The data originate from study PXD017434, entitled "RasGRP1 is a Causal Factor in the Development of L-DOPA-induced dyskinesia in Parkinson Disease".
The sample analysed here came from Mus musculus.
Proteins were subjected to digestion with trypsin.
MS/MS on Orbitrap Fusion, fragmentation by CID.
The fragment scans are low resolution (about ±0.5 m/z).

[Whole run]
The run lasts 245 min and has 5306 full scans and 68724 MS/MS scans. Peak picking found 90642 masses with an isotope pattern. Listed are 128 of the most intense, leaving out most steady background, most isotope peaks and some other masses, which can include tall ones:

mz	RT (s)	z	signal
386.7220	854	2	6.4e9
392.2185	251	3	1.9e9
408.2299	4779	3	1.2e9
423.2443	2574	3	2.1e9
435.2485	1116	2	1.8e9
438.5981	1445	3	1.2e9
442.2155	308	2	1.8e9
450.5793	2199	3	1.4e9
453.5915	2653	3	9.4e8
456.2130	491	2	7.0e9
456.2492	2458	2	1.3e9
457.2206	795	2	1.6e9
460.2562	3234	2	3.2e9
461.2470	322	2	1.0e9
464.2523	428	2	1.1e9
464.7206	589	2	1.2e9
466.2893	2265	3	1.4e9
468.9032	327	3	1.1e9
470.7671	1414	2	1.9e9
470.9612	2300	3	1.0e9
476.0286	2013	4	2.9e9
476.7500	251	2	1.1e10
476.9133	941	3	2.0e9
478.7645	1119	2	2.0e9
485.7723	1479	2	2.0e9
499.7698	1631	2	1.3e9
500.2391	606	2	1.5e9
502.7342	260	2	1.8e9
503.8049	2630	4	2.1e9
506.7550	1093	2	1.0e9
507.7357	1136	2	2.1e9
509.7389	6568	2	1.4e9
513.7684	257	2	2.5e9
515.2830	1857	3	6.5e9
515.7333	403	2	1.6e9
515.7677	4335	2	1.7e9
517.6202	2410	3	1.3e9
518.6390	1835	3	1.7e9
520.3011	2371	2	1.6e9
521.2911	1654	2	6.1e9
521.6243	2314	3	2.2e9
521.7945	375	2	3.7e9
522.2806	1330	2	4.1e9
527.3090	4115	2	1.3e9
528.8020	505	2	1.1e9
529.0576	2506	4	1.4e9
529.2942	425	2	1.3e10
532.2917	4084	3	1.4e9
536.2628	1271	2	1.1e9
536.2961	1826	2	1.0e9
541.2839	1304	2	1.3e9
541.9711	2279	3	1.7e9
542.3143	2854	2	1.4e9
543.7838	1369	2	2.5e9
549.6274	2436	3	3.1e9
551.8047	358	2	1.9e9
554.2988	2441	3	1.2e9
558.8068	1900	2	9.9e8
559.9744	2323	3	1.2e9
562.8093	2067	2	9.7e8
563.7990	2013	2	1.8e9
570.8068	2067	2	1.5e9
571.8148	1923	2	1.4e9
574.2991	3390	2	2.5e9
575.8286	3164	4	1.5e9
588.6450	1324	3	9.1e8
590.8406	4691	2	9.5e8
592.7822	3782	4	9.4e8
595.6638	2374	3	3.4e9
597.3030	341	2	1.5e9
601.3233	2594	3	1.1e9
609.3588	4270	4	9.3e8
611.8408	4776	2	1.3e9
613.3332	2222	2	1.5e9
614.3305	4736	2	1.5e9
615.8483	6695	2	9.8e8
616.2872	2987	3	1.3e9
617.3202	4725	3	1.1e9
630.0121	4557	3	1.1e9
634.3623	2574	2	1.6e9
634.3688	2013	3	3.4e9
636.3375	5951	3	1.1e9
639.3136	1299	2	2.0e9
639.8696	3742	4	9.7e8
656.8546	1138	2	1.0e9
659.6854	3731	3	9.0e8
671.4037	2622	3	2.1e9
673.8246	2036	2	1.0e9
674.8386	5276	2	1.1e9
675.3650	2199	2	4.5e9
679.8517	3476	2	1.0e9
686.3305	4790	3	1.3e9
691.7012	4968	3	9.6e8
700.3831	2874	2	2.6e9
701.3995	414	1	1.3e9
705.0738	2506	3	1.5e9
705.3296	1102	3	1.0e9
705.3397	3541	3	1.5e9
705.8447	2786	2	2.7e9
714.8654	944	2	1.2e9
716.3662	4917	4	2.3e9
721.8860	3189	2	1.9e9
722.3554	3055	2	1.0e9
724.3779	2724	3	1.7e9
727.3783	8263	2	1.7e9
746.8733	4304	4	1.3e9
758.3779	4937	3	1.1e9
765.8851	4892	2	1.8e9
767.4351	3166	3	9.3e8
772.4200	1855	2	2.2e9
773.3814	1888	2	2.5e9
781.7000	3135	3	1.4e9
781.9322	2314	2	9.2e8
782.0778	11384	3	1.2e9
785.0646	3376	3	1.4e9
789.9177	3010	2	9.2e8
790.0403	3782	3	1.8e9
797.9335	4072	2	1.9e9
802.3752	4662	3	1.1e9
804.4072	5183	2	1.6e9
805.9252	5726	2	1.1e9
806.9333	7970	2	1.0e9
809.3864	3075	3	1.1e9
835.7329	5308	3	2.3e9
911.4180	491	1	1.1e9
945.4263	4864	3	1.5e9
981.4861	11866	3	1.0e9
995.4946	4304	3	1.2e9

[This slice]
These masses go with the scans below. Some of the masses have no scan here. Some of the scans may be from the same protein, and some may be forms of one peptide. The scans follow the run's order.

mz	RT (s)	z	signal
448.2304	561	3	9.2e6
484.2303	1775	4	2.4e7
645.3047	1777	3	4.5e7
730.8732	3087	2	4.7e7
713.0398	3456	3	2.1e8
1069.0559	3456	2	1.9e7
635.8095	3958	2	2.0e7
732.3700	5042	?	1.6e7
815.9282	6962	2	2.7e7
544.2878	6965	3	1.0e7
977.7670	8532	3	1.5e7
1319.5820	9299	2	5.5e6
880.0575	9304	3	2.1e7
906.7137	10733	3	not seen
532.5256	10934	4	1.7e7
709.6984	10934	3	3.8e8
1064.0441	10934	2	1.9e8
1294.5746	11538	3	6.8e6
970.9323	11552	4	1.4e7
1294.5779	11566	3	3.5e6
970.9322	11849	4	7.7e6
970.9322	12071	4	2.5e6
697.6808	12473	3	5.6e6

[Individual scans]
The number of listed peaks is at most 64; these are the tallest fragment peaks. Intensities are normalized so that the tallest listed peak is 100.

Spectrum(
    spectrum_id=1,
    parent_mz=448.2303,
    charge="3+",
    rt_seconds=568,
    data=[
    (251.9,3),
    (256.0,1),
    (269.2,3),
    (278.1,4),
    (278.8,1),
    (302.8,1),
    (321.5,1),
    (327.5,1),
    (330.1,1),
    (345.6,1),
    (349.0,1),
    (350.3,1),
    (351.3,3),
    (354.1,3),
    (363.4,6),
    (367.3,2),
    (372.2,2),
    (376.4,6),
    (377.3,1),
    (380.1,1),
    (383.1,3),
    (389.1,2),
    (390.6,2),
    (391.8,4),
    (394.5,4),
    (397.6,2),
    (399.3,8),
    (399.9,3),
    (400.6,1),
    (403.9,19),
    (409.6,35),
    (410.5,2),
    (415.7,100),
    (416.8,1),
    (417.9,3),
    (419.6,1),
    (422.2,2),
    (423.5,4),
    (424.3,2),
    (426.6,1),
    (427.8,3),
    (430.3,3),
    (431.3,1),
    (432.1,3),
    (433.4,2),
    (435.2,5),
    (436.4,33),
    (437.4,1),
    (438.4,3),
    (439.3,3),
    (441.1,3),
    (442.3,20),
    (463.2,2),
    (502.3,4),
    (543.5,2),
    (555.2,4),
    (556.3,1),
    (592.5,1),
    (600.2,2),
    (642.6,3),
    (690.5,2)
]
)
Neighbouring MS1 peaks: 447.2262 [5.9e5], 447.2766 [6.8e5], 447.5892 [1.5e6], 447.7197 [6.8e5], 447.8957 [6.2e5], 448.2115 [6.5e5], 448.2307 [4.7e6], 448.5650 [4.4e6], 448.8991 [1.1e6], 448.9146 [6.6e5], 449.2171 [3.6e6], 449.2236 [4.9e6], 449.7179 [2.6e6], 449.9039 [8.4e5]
Hits:
#1 (+229.16)-HTSSTGS(+79.97)K(+229.16) (0.65)
#2 (+229.16)-HTSST(+79.97)GSK(+229.16) (0.30)
#3 (+229.16)-HTSS(+79.97)TGSK(+229.16) (0.05)
Too few site-determining ions to place the modification firmly.
Identified fragments (best match): y3+ = 600.2 | y4++ = 351.3 | y6++ = 438.4 | b3+ = 555.2 | y3-H3PO4+ = 502.3 | b7-H3PO4++ = 435.2 | parent-H3PO4+++ = 415.7 | parent-H2O+++ = 442.3 | b3+ isotope = 556.3

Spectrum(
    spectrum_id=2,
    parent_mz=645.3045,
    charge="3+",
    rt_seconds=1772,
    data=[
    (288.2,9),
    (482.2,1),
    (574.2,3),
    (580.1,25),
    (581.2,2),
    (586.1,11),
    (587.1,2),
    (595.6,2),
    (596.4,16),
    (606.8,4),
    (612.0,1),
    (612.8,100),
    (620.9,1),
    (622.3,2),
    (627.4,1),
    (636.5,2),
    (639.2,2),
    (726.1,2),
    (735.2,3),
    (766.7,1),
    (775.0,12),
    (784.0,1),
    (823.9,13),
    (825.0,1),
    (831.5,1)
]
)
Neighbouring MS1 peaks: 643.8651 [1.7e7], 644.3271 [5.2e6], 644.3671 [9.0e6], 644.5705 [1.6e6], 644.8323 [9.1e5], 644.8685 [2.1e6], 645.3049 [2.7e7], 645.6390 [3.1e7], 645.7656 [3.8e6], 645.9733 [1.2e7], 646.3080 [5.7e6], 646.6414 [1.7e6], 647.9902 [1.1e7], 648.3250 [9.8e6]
Hits:
#1 (+229.16)-RQPS(+79.97)IAS(+79.97)QHHDIR (0.99)
Identified fragments: y2+ = 288.2 | b11++ = 823.9 | b8-H3PO4++ = 580.1 | y12++ or b11-H3PO4++ = 775.0 | parent-H3PO4+++ = 612.8

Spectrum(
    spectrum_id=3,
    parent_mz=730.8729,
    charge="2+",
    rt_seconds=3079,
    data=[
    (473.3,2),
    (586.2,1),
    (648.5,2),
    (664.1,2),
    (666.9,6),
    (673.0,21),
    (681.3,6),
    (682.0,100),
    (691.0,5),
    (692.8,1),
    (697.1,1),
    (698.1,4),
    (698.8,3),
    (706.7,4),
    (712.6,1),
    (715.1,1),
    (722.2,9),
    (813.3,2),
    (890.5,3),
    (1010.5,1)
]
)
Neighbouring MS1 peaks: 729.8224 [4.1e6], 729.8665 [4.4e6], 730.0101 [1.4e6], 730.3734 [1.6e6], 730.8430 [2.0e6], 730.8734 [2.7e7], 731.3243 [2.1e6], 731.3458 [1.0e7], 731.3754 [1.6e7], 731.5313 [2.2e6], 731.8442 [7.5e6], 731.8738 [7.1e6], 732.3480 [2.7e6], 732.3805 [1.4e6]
Hits:
#1 (+229.16)-S(+79.97)SSLESQGK(+229.16) (0.30)
#2 (+229.16)-SSS(+79.97)LESQGK(+229.16) (0.30)
#3 (+229.16)-SS(+79.97)SLESQGK(+229.16) (0.25)
Too few site-determining ions to place the modification firmly.
Identified fragments (best match): y4+ = 648.5 | y6+ = 890.5 | b3-H3PO4+ = 473.3 | parent-H3PO4++ = 682.0 | parent-H2O++ = 722.2

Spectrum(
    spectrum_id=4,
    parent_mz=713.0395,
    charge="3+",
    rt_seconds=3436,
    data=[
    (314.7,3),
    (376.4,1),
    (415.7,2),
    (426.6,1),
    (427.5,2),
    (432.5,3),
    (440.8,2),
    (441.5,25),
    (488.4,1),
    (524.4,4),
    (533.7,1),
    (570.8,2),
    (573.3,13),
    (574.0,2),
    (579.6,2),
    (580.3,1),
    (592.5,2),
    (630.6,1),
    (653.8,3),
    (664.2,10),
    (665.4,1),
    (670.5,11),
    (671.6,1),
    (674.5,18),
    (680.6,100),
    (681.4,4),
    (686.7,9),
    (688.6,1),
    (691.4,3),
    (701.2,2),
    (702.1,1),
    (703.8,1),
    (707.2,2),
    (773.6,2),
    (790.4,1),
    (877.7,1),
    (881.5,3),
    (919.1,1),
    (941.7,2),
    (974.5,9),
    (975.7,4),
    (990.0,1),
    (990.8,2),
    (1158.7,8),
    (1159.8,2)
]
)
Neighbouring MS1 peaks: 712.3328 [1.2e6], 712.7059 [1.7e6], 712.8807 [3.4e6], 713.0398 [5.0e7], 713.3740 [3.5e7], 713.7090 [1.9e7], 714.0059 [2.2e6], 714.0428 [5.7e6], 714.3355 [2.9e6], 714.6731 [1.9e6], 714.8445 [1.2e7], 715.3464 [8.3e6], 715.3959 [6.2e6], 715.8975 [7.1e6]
Hits:
#1 (+229.16)-AGGGRPSS(+79.97)PSPSVVSEK(+229.16) (0.85)
#2 (+229.16)-AGGGRPS(+79.97)SPSPSVVSEK(+229.16) (0.10)
Too few site-determining ions to place the modification firmly.
Identified fragments (best match): y4+ = 691.4 | y7+ = 974.5 | y9+ = 1158.7 | b5++ = 314.7 | b8-H3PO4++ = 441.5 | b10-H2O++ = 573.3 | b12++ or y4-NH3+ = 674.5 | parent-H3PO4+++ = 680.6 | y7+ isotope = 975.7 | y9+ isotope = 1159.8

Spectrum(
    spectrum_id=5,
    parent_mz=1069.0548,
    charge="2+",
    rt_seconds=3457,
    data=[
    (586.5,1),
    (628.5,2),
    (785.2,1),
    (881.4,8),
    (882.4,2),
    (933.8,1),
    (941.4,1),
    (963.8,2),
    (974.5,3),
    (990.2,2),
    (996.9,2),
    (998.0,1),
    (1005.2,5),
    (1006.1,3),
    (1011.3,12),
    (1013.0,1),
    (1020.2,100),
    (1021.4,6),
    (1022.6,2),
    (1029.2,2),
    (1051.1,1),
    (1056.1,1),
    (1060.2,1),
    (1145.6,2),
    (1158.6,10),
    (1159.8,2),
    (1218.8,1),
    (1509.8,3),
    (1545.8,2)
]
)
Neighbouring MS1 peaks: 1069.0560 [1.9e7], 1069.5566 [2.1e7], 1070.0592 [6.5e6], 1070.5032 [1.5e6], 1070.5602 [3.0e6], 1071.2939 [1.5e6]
Hits:
#1 (+229.16)-AGGGRPSS(+79.97)PSPSVVSEK(+229.16) (0.65)
#2 (+229.16)-AGGGRPS(+79.97)SPSPSVVSEK(+229.16) (0.15)
#3 (+229.16)-AGGGRPSSPS(+79.97)PSVVSEK(+229.16) (0.10)
Too few site-determining ions to place the modification firmly.
Identified fragments (best match): y7+ = 974.5 | y9+ = 1158.6 | y12+ = 1509.8 | b5+ = 628.5 | b14+ = 1545.8 | b10-H2O+ = 1145.6 | parent-H3PO4++ = 1020.2

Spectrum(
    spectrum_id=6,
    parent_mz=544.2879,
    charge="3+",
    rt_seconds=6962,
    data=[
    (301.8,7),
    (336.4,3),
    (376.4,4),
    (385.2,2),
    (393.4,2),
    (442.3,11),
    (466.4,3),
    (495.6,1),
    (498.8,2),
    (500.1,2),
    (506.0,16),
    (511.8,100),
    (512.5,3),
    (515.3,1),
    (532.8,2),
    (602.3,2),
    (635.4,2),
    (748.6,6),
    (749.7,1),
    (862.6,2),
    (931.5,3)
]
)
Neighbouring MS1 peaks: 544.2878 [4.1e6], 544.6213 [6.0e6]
Hits:
#1 (+229.16)-YEILNS(+79.97)PEK(+229.16) (0.99)
Identified fragments: y1+ = 376.4 | y3++ = 301.8 | y5++ = 442.3 | y6++ = 498.8 | b3+ = 635.4 | b4+ = 748.6 | b5+ = 862.6 | y4-H3PO4++ = 336.4 | b6-H3PO4+ = 931.5 | b6-H3PO4++ = 466.4 | b6-H2O++ or y7-H3PO4++ = 506.0 | parent-H3PO4+++ = 511.8 | b4+ isotope = 749.7

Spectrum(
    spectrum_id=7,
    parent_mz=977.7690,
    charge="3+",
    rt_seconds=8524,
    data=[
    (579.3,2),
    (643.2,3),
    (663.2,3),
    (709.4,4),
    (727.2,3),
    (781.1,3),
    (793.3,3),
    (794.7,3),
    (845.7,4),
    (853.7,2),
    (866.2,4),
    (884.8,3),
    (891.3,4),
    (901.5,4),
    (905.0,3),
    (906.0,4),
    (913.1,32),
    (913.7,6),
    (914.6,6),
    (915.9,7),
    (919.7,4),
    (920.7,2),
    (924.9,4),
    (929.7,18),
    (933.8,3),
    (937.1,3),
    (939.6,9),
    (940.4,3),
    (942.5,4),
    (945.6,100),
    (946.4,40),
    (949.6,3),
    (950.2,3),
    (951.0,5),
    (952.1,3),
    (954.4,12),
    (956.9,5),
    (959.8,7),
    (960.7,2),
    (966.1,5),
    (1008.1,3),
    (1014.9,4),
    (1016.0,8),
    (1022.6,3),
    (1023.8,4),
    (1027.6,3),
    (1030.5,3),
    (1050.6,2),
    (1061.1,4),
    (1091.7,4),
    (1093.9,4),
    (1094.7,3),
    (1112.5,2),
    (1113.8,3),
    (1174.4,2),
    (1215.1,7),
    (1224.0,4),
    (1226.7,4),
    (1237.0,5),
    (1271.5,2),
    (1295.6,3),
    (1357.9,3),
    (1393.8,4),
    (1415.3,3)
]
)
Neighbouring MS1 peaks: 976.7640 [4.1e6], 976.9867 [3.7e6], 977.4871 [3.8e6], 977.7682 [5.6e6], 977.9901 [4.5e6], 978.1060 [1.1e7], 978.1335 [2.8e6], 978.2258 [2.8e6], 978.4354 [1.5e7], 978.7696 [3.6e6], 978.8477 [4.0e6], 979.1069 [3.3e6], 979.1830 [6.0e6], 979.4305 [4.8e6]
Hits: unidentified

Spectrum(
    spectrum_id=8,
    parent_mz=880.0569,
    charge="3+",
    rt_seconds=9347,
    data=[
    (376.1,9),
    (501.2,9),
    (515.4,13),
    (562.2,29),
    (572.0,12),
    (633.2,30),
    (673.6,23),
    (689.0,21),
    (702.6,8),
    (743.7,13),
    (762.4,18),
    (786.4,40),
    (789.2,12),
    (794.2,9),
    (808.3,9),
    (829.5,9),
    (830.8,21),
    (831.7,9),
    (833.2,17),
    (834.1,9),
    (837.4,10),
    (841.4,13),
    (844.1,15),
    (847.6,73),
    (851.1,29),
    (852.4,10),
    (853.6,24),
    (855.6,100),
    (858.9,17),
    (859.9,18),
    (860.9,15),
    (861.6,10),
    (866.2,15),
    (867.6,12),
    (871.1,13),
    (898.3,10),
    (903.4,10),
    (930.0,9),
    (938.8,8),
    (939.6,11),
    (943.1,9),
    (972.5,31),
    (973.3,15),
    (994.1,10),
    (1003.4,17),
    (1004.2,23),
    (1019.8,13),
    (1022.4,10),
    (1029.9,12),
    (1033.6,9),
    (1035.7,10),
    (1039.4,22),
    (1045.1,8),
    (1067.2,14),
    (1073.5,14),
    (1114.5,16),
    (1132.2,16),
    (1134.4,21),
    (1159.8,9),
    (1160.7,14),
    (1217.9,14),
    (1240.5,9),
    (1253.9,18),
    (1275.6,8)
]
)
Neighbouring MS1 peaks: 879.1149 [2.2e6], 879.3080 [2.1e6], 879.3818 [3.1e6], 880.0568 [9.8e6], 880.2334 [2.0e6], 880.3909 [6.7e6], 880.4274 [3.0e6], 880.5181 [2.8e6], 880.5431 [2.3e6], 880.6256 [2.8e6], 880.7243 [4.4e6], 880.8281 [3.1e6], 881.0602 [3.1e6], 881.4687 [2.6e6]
Hits:
#1 (+229.16)-DNLTLWTSDTQGDEAEAGEGGEN (0.99)
Identified fragments: y4+ = 376.1 | y6+ = 562.2 | y7+ = 633.2 | y8+ = 762.4 | y9+ = 833.2 | y12+ = 1134.4 | b5+ = 786.4 | b6+ = 972.5 | b7+ = 1073.5 | b9+ = 1275.6 | b14++ = 903.4 | b16++ = 1003.4 | b19++ = 1132.2 | b22++ = 1253.9 | b8+ or b20++ = 1160.7 | y9+ isotope = 834.1

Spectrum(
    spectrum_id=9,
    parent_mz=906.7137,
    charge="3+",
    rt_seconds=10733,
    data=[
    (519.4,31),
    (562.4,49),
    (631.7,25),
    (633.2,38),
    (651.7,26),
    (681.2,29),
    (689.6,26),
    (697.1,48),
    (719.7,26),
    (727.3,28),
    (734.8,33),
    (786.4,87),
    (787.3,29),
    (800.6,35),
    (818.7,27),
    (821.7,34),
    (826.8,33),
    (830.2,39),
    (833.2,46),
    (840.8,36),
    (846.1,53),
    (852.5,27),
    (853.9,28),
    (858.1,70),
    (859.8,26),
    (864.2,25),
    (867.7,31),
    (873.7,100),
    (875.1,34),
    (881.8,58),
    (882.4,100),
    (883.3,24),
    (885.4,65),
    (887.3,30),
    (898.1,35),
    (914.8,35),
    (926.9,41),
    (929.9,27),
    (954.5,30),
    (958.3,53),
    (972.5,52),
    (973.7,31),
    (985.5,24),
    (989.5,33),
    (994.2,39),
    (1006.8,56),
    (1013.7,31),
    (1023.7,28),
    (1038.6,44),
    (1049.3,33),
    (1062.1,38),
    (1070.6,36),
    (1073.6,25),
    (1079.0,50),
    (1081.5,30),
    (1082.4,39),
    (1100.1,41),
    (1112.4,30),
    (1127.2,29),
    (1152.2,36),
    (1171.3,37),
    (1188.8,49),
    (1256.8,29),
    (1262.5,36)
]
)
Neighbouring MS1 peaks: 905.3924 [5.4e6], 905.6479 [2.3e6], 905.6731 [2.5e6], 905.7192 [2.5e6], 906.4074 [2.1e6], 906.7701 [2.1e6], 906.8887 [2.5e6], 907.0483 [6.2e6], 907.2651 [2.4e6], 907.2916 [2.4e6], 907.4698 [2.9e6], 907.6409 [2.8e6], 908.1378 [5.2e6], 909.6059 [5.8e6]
Against scan 8, this peptide measures about 79.97 Da heavier. Recurring here: that scan's b5+, b6+, b7+, y7+ and y9+.
Hits:
#1 (+229.16)-DNLTLWTS(+79.97)DTQGDEAEAGEGGEN (0.55)
#2 (+229.16)-DNLTLWTSDT(+79.97)QGDEAEAGEGGEN (0.30)
#3 (+229.16)-DNLTLWT(+79.97)SDTQGDEAEAGEGGEN (0.05)
Too few site-determining ions to place the modification firmly.
Identified fragments (best match): y7+ = 633.2 | y9+ = 833.2 | y13+ = 1262.5 | b5+ = 786.4 | b6+ = 972.5 | b7+ = 1073.6 | b17++ = 1079.0 | b6-H2O+ = 954.5 | b15-H3PO4++ = 929.9 | parent-H3PO4+++ = 873.7 | b5+ isotope = 787.3

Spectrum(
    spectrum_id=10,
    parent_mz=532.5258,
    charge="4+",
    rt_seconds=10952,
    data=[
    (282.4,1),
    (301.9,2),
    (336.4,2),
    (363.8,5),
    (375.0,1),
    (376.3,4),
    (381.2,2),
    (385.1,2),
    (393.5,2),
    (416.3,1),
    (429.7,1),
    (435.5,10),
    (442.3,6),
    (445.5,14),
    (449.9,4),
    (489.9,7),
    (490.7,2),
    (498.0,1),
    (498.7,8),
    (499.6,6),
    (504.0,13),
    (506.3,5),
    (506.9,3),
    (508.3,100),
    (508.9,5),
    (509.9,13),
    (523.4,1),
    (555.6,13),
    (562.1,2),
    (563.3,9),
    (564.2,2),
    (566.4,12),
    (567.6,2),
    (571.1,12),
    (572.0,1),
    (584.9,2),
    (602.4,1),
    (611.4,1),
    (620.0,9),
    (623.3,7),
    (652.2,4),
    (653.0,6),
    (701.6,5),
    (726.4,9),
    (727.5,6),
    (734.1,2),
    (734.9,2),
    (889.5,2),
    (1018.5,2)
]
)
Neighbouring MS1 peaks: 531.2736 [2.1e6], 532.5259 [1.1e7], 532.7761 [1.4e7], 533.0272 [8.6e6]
Relative to scan 6, this peptide measures about 496.23 Da heavier. Shared peaks include scan 6's y1+, y5++ and y6++.
Hits:
#1 (+229.16)-SVFYYEILNS(+79.97)PEK(+229.16) (0.99)
Identified fragments: y1+ = 376.3 | y5++ = 442.3 | y6++ = 498.7 | y7++ = 555.6 | y8++ = 620.0 | y9++ = 701.6 | b3+ = 563.3 | b4+ = 726.4 | b5++ = 445.5 | b6++ = 509.9 | b7++ = 566.4 | y5-H3PO4++ = 393.5 | y6-H3PO4++ = 449.9 | y6-H2O++ = 489.9 | y7-H3PO4++ = 506.3 | y8-H3PO4++ = 571.1 | y9-H3PO4++ = 652.2 | y10-H3PO4++ = 734.1 | parent-H3PO4++++ = 508.3 | b3+ isotope = 564.2

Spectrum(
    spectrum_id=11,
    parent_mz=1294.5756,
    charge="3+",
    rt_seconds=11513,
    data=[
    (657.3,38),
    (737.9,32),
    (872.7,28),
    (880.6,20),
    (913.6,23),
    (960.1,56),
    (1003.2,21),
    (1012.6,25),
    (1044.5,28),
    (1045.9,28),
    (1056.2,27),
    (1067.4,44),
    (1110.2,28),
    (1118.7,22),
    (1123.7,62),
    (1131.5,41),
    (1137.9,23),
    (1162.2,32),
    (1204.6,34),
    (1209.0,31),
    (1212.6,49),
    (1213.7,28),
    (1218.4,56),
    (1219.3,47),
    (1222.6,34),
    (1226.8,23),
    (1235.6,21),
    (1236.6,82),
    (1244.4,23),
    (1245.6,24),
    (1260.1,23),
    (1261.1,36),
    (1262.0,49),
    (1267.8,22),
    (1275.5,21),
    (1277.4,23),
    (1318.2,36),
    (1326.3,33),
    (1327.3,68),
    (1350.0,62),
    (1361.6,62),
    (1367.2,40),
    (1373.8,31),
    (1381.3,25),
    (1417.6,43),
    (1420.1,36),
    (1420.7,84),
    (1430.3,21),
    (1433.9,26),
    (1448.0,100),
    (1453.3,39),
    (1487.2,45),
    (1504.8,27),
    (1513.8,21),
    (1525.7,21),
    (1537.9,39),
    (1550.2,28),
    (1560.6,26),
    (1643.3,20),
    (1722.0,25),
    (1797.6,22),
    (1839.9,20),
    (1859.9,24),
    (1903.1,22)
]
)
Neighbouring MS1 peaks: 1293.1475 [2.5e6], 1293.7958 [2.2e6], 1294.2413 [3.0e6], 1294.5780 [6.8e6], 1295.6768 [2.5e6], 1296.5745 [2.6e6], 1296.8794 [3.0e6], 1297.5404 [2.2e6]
Hits:
#1 (+229.16)-LTVEEATASVSEGGGLQGISMK(+229.16)DS(+79.97)DEEDEEDD as its M+1 isotope (0.40)
#2 (+229.16)-LTVEEATASVSEGGGLQGIS(+79.97)MK(+229.16)DSDEEDEEDD as its M+1 isotope (0.25)
#3 (+229.16)-LTVEEATASVS(+79.97)EGGGLQGISMK(+229.16)DSDEEDEEDD as its M+1 isotope (0.10)
Too few site-determining ions to place the modification firmly.
Identified fragments (best match): y9+ = 1162.2 | y10+ = 1277.4 | y20++ = 1218.4 | y22++ = 1326.3 | b6+ = 872.7 | b8+ = 1044.5 | b9+ = 1131.5 | b14+ = 1560.6 | parent-H3PO4+++ = 1262.0

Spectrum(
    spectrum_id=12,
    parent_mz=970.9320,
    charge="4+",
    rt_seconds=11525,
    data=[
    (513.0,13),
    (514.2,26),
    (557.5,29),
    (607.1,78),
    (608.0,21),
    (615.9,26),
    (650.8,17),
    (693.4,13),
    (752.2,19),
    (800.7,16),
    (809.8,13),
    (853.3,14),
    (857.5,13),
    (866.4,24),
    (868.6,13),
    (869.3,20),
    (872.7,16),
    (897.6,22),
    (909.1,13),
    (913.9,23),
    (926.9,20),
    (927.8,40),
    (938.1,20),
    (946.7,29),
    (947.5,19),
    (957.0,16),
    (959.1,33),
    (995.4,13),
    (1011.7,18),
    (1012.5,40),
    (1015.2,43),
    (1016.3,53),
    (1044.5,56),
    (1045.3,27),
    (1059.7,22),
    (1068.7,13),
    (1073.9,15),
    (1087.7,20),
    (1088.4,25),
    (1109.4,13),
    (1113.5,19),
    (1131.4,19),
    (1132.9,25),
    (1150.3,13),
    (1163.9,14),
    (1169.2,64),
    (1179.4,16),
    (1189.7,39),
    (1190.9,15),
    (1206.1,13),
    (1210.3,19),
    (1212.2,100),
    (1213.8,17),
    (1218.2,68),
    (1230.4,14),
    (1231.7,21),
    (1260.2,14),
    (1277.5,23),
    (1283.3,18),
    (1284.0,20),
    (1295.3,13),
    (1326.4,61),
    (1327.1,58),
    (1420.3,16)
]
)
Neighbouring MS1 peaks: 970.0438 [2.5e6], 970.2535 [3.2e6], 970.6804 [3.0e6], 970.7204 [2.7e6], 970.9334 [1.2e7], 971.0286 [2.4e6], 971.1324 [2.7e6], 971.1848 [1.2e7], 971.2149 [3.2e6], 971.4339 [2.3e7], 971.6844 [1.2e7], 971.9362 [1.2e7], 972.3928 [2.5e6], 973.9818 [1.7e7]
Hits:
#1 (+229.16)-LTVEEATASVSEGGGLQGIS(+79.97)MK(+229.16)DSDEEDEEDD (0.45)
#2 (+229.16)-LTVEEATASVSEGGGLQGISMK(+229.16)DS(+79.97)DEEDEEDD (0.40)
Too few site-determining ions to place the modification firmly.
Identified fragments (best match): y8+ = 995.4 | y13++ = 926.9 | y17++ = 1132.9 | y19++ = 1189.7 | y20++ = 1218.2 | y22++ = 1326.4 | b6+ = 872.7 | b8+ = 1044.5 | b19++ = 1015.2 | y10-H2O+ = 1179.4 | y20-H3PO4++ = 1169.2 | b9-H2O+ = 1113.5 | parent-H3PO4++++ = 946.7

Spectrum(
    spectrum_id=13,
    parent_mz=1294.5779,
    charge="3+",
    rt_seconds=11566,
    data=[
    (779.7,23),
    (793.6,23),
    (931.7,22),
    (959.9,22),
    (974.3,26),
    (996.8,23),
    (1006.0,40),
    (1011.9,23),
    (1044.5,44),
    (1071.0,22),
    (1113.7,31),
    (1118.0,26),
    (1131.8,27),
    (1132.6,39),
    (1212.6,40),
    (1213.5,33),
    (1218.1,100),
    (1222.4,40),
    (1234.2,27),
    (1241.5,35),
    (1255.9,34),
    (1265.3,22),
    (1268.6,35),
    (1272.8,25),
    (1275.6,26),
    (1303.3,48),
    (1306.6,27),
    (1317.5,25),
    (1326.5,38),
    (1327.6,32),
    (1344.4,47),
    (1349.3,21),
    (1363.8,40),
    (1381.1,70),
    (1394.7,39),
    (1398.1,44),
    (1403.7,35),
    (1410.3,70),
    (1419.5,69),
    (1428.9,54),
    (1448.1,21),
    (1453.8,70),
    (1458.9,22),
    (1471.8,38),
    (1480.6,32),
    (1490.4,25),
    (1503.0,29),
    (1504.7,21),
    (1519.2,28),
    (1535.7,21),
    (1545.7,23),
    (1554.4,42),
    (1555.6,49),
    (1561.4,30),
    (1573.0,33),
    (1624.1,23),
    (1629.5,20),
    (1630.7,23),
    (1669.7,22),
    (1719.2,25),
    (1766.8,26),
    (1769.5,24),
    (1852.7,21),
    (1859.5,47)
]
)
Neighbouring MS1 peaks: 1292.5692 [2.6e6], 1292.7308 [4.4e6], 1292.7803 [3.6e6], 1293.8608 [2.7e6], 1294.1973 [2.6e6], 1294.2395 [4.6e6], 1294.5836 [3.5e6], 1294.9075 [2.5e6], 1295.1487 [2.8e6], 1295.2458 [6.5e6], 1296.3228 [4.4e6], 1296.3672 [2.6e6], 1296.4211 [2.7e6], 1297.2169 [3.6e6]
Hits:
#1 (+229.16)-LTVEEATASVSEGGGLQGISMK(+229.16)DS(+79.97)DEEDEEDD as its M+1 isotope (0.40)
#2 (+229.16)-LTVEEATASVSEGGGLQGIS(+79.97)MK(+229.16)DSDEEDEEDD as its M+1 isotope (0.35)
Too few site-determining ions to place the modification firmly.
Identified fragments (best match): y13+ = 1852.7 | y15++ = 1011.9 | y17++ = 1132.6 | y20++ = 1218.1 | y24++ = 1419.5 | y29++ = 1669.7 | y30++ = 1719.2 | b8+ = 1044.5 | b27++ = 1630.7 | b19-H2O++ = 1006.0 | b24-H3PO4++ = 1394.7

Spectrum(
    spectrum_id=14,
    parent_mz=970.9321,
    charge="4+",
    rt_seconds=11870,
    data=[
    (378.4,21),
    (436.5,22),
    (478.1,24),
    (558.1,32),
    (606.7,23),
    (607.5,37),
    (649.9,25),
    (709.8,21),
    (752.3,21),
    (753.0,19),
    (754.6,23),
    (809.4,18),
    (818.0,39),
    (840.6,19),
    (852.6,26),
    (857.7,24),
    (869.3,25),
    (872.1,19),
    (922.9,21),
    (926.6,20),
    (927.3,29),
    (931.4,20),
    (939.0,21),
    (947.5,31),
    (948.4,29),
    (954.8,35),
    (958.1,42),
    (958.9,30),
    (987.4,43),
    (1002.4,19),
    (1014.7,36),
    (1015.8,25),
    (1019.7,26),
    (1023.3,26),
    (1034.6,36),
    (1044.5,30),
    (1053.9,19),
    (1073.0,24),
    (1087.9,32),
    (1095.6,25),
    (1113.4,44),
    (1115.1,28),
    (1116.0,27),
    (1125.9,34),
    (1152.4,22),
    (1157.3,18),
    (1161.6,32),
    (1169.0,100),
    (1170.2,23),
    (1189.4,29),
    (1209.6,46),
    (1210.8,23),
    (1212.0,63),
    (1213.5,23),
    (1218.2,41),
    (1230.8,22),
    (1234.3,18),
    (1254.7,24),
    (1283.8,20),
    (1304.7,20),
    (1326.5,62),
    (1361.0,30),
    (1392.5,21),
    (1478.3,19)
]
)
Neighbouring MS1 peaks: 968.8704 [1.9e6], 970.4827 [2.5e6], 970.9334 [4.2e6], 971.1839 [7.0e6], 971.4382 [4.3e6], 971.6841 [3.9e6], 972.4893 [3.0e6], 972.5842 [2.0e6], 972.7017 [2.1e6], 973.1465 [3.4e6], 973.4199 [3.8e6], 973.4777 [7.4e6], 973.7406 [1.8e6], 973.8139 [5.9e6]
Hits:
#1 (+229.16)-LTVEEATASVSEGGGLQGISMK(+229.16)DS(+79.97)DEEDEEDD (0.50)
#2 (+229.16)-LTVEEATASVSEGGGLQGIS(+79.97)MK(+229.16)DSDEEDEEDD (0.35)
Too few site-determining ions to place the modification firmly.
Identified fragments (best match): y11++ = 818.0 | y19++ = 1189.4 | y20++ = 1218.2 | y22++ = 1326.5 | b8+ = 1044.5 | b10+ = 1230.8 | y20-H3PO4++ = 1169.0 | b21-H2O++ = 1115.1

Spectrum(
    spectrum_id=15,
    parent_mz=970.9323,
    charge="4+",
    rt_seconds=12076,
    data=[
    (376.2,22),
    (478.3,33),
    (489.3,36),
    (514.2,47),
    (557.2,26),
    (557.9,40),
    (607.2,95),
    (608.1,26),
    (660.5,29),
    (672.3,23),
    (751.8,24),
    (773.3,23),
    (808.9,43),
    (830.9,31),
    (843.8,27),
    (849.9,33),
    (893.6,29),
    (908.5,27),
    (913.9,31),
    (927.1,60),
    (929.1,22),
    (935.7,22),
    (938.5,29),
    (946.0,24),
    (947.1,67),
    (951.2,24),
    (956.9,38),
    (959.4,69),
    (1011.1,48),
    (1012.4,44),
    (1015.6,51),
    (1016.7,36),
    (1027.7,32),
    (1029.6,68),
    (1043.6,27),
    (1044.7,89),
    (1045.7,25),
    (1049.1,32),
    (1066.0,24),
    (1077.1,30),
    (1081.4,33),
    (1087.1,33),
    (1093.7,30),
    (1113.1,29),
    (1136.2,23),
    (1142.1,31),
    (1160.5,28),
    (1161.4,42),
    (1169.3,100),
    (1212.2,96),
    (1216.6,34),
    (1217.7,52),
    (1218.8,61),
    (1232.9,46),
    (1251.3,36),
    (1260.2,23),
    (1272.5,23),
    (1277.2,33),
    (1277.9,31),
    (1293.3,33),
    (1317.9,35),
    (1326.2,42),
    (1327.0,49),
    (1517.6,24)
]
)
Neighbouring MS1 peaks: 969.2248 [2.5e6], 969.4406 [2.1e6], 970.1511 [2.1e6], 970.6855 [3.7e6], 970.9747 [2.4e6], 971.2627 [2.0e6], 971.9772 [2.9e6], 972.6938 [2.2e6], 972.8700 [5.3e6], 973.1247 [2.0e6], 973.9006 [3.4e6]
Hits:
#1 (+229.16)-LTVEEATASVSEGGGLQGISMK(+229.16)DS(+79.97)DEEDEEDD (0.35)
#2 (+229.16)-LTVEEATASVSEGGGLQGIS(+79.97)MK(+229.16)DSDEEDEEDD (0.20)
#3 (+229.16)-LTVEEATAS(+79.97)VSEGGGLQGISMK(+229.16)DSDEEDEEDD (0.10)
#4 (+229.16)-LTVEEAT(+79.97)ASVSEGGGLQGISMK(+229.16)DSDEEDEEDD (0.10)
Too few site-determining ions to place the modification firmly.
Identified fragments (best match): y10+ = 1277.2 | y18++ = 1161.4 | y22++ = 1326.2 | b4+ = 672.3 | b8+ = 1044.7 | b11+ = 1317.9 | b8+ isotope = 1045.7

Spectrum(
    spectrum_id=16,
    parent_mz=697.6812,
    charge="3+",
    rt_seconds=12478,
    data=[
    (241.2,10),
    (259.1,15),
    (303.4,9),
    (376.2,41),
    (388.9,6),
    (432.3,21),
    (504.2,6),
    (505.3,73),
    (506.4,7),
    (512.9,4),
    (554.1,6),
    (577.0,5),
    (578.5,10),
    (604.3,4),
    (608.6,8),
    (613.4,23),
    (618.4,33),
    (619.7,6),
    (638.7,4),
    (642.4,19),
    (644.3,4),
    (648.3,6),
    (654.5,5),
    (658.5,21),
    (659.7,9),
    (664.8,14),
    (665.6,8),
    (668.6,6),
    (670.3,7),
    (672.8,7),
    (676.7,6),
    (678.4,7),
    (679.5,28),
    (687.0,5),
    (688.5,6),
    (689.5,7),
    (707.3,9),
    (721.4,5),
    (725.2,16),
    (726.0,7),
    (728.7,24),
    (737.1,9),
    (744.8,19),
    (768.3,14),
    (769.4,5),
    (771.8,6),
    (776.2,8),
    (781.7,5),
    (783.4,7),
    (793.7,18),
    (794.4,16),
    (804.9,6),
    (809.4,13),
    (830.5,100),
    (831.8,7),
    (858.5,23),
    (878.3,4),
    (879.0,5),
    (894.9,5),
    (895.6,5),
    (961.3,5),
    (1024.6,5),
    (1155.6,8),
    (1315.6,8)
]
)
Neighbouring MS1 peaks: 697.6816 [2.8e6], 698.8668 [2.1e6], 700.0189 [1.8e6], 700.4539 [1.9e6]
Hits:
#1 (+42.01)-MEEPLGS(+79.97)PPAALSALEK(+229.16) (0.99)
Identified fragments: y1+ = 376.2 | y2+ = 505.3 | y3+ = 618.4 | y4+ = 689.5 | y5++ = 388.9 | y10++ = 613.4 | y14++ = 830.5 | b2+ = 303.4 | b3+ = 432.3 | b5+ = 642.4 | b12+ = 1315.6 | b12++ = 658.5 | b15++ = 793.7 | b16++ = 858.5 | y12-H3PO4++ = 676.7 | b7-H3PO4+ = 768.3 | b14-H2O++ = 728.7 | b15-H3PO4++ = 744.8 | b16-H3PO4++ = 809.4 | y2+ isotope = 506.4 | b7-H3PO4+ isotope = 769.4

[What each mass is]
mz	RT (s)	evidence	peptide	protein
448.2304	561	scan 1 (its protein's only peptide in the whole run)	(+229.16)-HTSSTGS(+79.97)K(+229.16) (site uncertain)	Cast (rests on one peptide)
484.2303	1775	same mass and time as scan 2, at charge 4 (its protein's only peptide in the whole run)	(+229.16)-RQPS(+79.97)IAS(+79.97)QHHDIR	Atp2b1 (rests on one peptide)
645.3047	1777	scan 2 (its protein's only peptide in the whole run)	(+229.16)-RQPS(+79.97)IAS(+79.97)QHHDIR	Atp2b1 (rests on one peptide)
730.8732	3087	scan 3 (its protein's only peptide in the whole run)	(+229.16)-S(+79.97)SSLESQGK(+229.16) (site uncertain)	Frmd4a (rests on one peptide)
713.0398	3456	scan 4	(+229.16)-AGGGRPSS(+79.97)PSPSVVSEK(+229.16) (site uncertain)	Cadps
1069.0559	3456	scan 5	(+229.16)-AGGGRPSS(+79.97)PSPSVVSEK(+229.16) (site uncertain)	Cadps
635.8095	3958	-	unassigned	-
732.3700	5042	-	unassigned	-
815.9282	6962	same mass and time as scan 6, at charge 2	(+229.16)-YEILNS(+79.97)PEK(+229.16)	Ywhaz (or a close relative)
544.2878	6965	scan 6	(+229.16)-YEILNS(+79.97)PEK(+229.16)	Ywhaz (or a close relative)
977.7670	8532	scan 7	unassigned	-
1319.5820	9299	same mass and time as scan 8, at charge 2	(+229.16)-DNLTLWTSDTQGDEAEAGEGGEN	Ywhaz
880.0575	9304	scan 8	(+229.16)-DNLTLWTSDTQGDEAEAGEGGEN	Ywhaz
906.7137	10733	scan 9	(+229.16)-DNLTLWTS(+79.97)DTQGDEAEAGEGGEN (site uncertain)	Ywhaz
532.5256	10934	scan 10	(+229.16)-SVFYYEILNS(+79.97)PEK(+229.16)	Ywhaz (or a close relative)
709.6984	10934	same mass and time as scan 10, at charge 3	(+229.16)-SVFYYEILNS(+79.97)PEK(+229.16)	Ywhaz (or a close relative)
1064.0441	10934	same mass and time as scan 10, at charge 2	(+229.16)-SVFYYEILNS(+79.97)PEK(+229.16)	Ywhaz (or a close relative)
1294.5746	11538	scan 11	(+229.16)-LTVEEATASVSEGGGLQGISMK(+229.16)DS(+79.97)DEEDEEDD as its M+1 isotope (only a guess)	Cadps, if the peptide is right
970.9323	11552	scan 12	(+229.16)-LTVEEATASVSEGGGLQGIS(+79.97)MK(+229.16)DSDEEDEEDD (site uncertain)	Cadps
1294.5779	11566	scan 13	(+229.16)-LTVEEATASVSEGGGLQGISMK(+229.16)DS(+79.97)DEEDEEDD as its M+1 isotope (only a guess)	Cadps, if the peptide is right
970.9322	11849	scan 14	(+229.16)-LTVEEATASVSEGGGLQGISMK(+229.16)DS(+79.97)DEEDEEDD (site uncertain)	Cadps
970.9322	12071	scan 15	(+229.16)-LTVEEATASVSEGGGLQGISMK(+229.16)DS(+79.97)DEEDEEDD (only a guess)	Cadps, if the peptide is right
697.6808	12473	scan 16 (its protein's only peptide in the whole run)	(+42.01)-MEEPLGS(+79.97)PPAALSALEK(+229.16)	Rilpl1 (rests on one peptide)

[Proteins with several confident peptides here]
- Scans 4, 5, 12 and 14: 2 peptides of Calcium-dependent secretion activator 1 (Cadps, Q80TJ1). These scans cover residues 82-98 and 1324-1355 of its 1355 residues. Scans 11, 13 and 15 may belong here too.
- Scans 6, 8, 9 and 10: 3 peptides of 14-3-3 protein zeta/delta (Ywhaz, P63101). These scans cover residues 175-187 and 223-245 of its 245 residues. 2 of the peptides could also come from a close relative.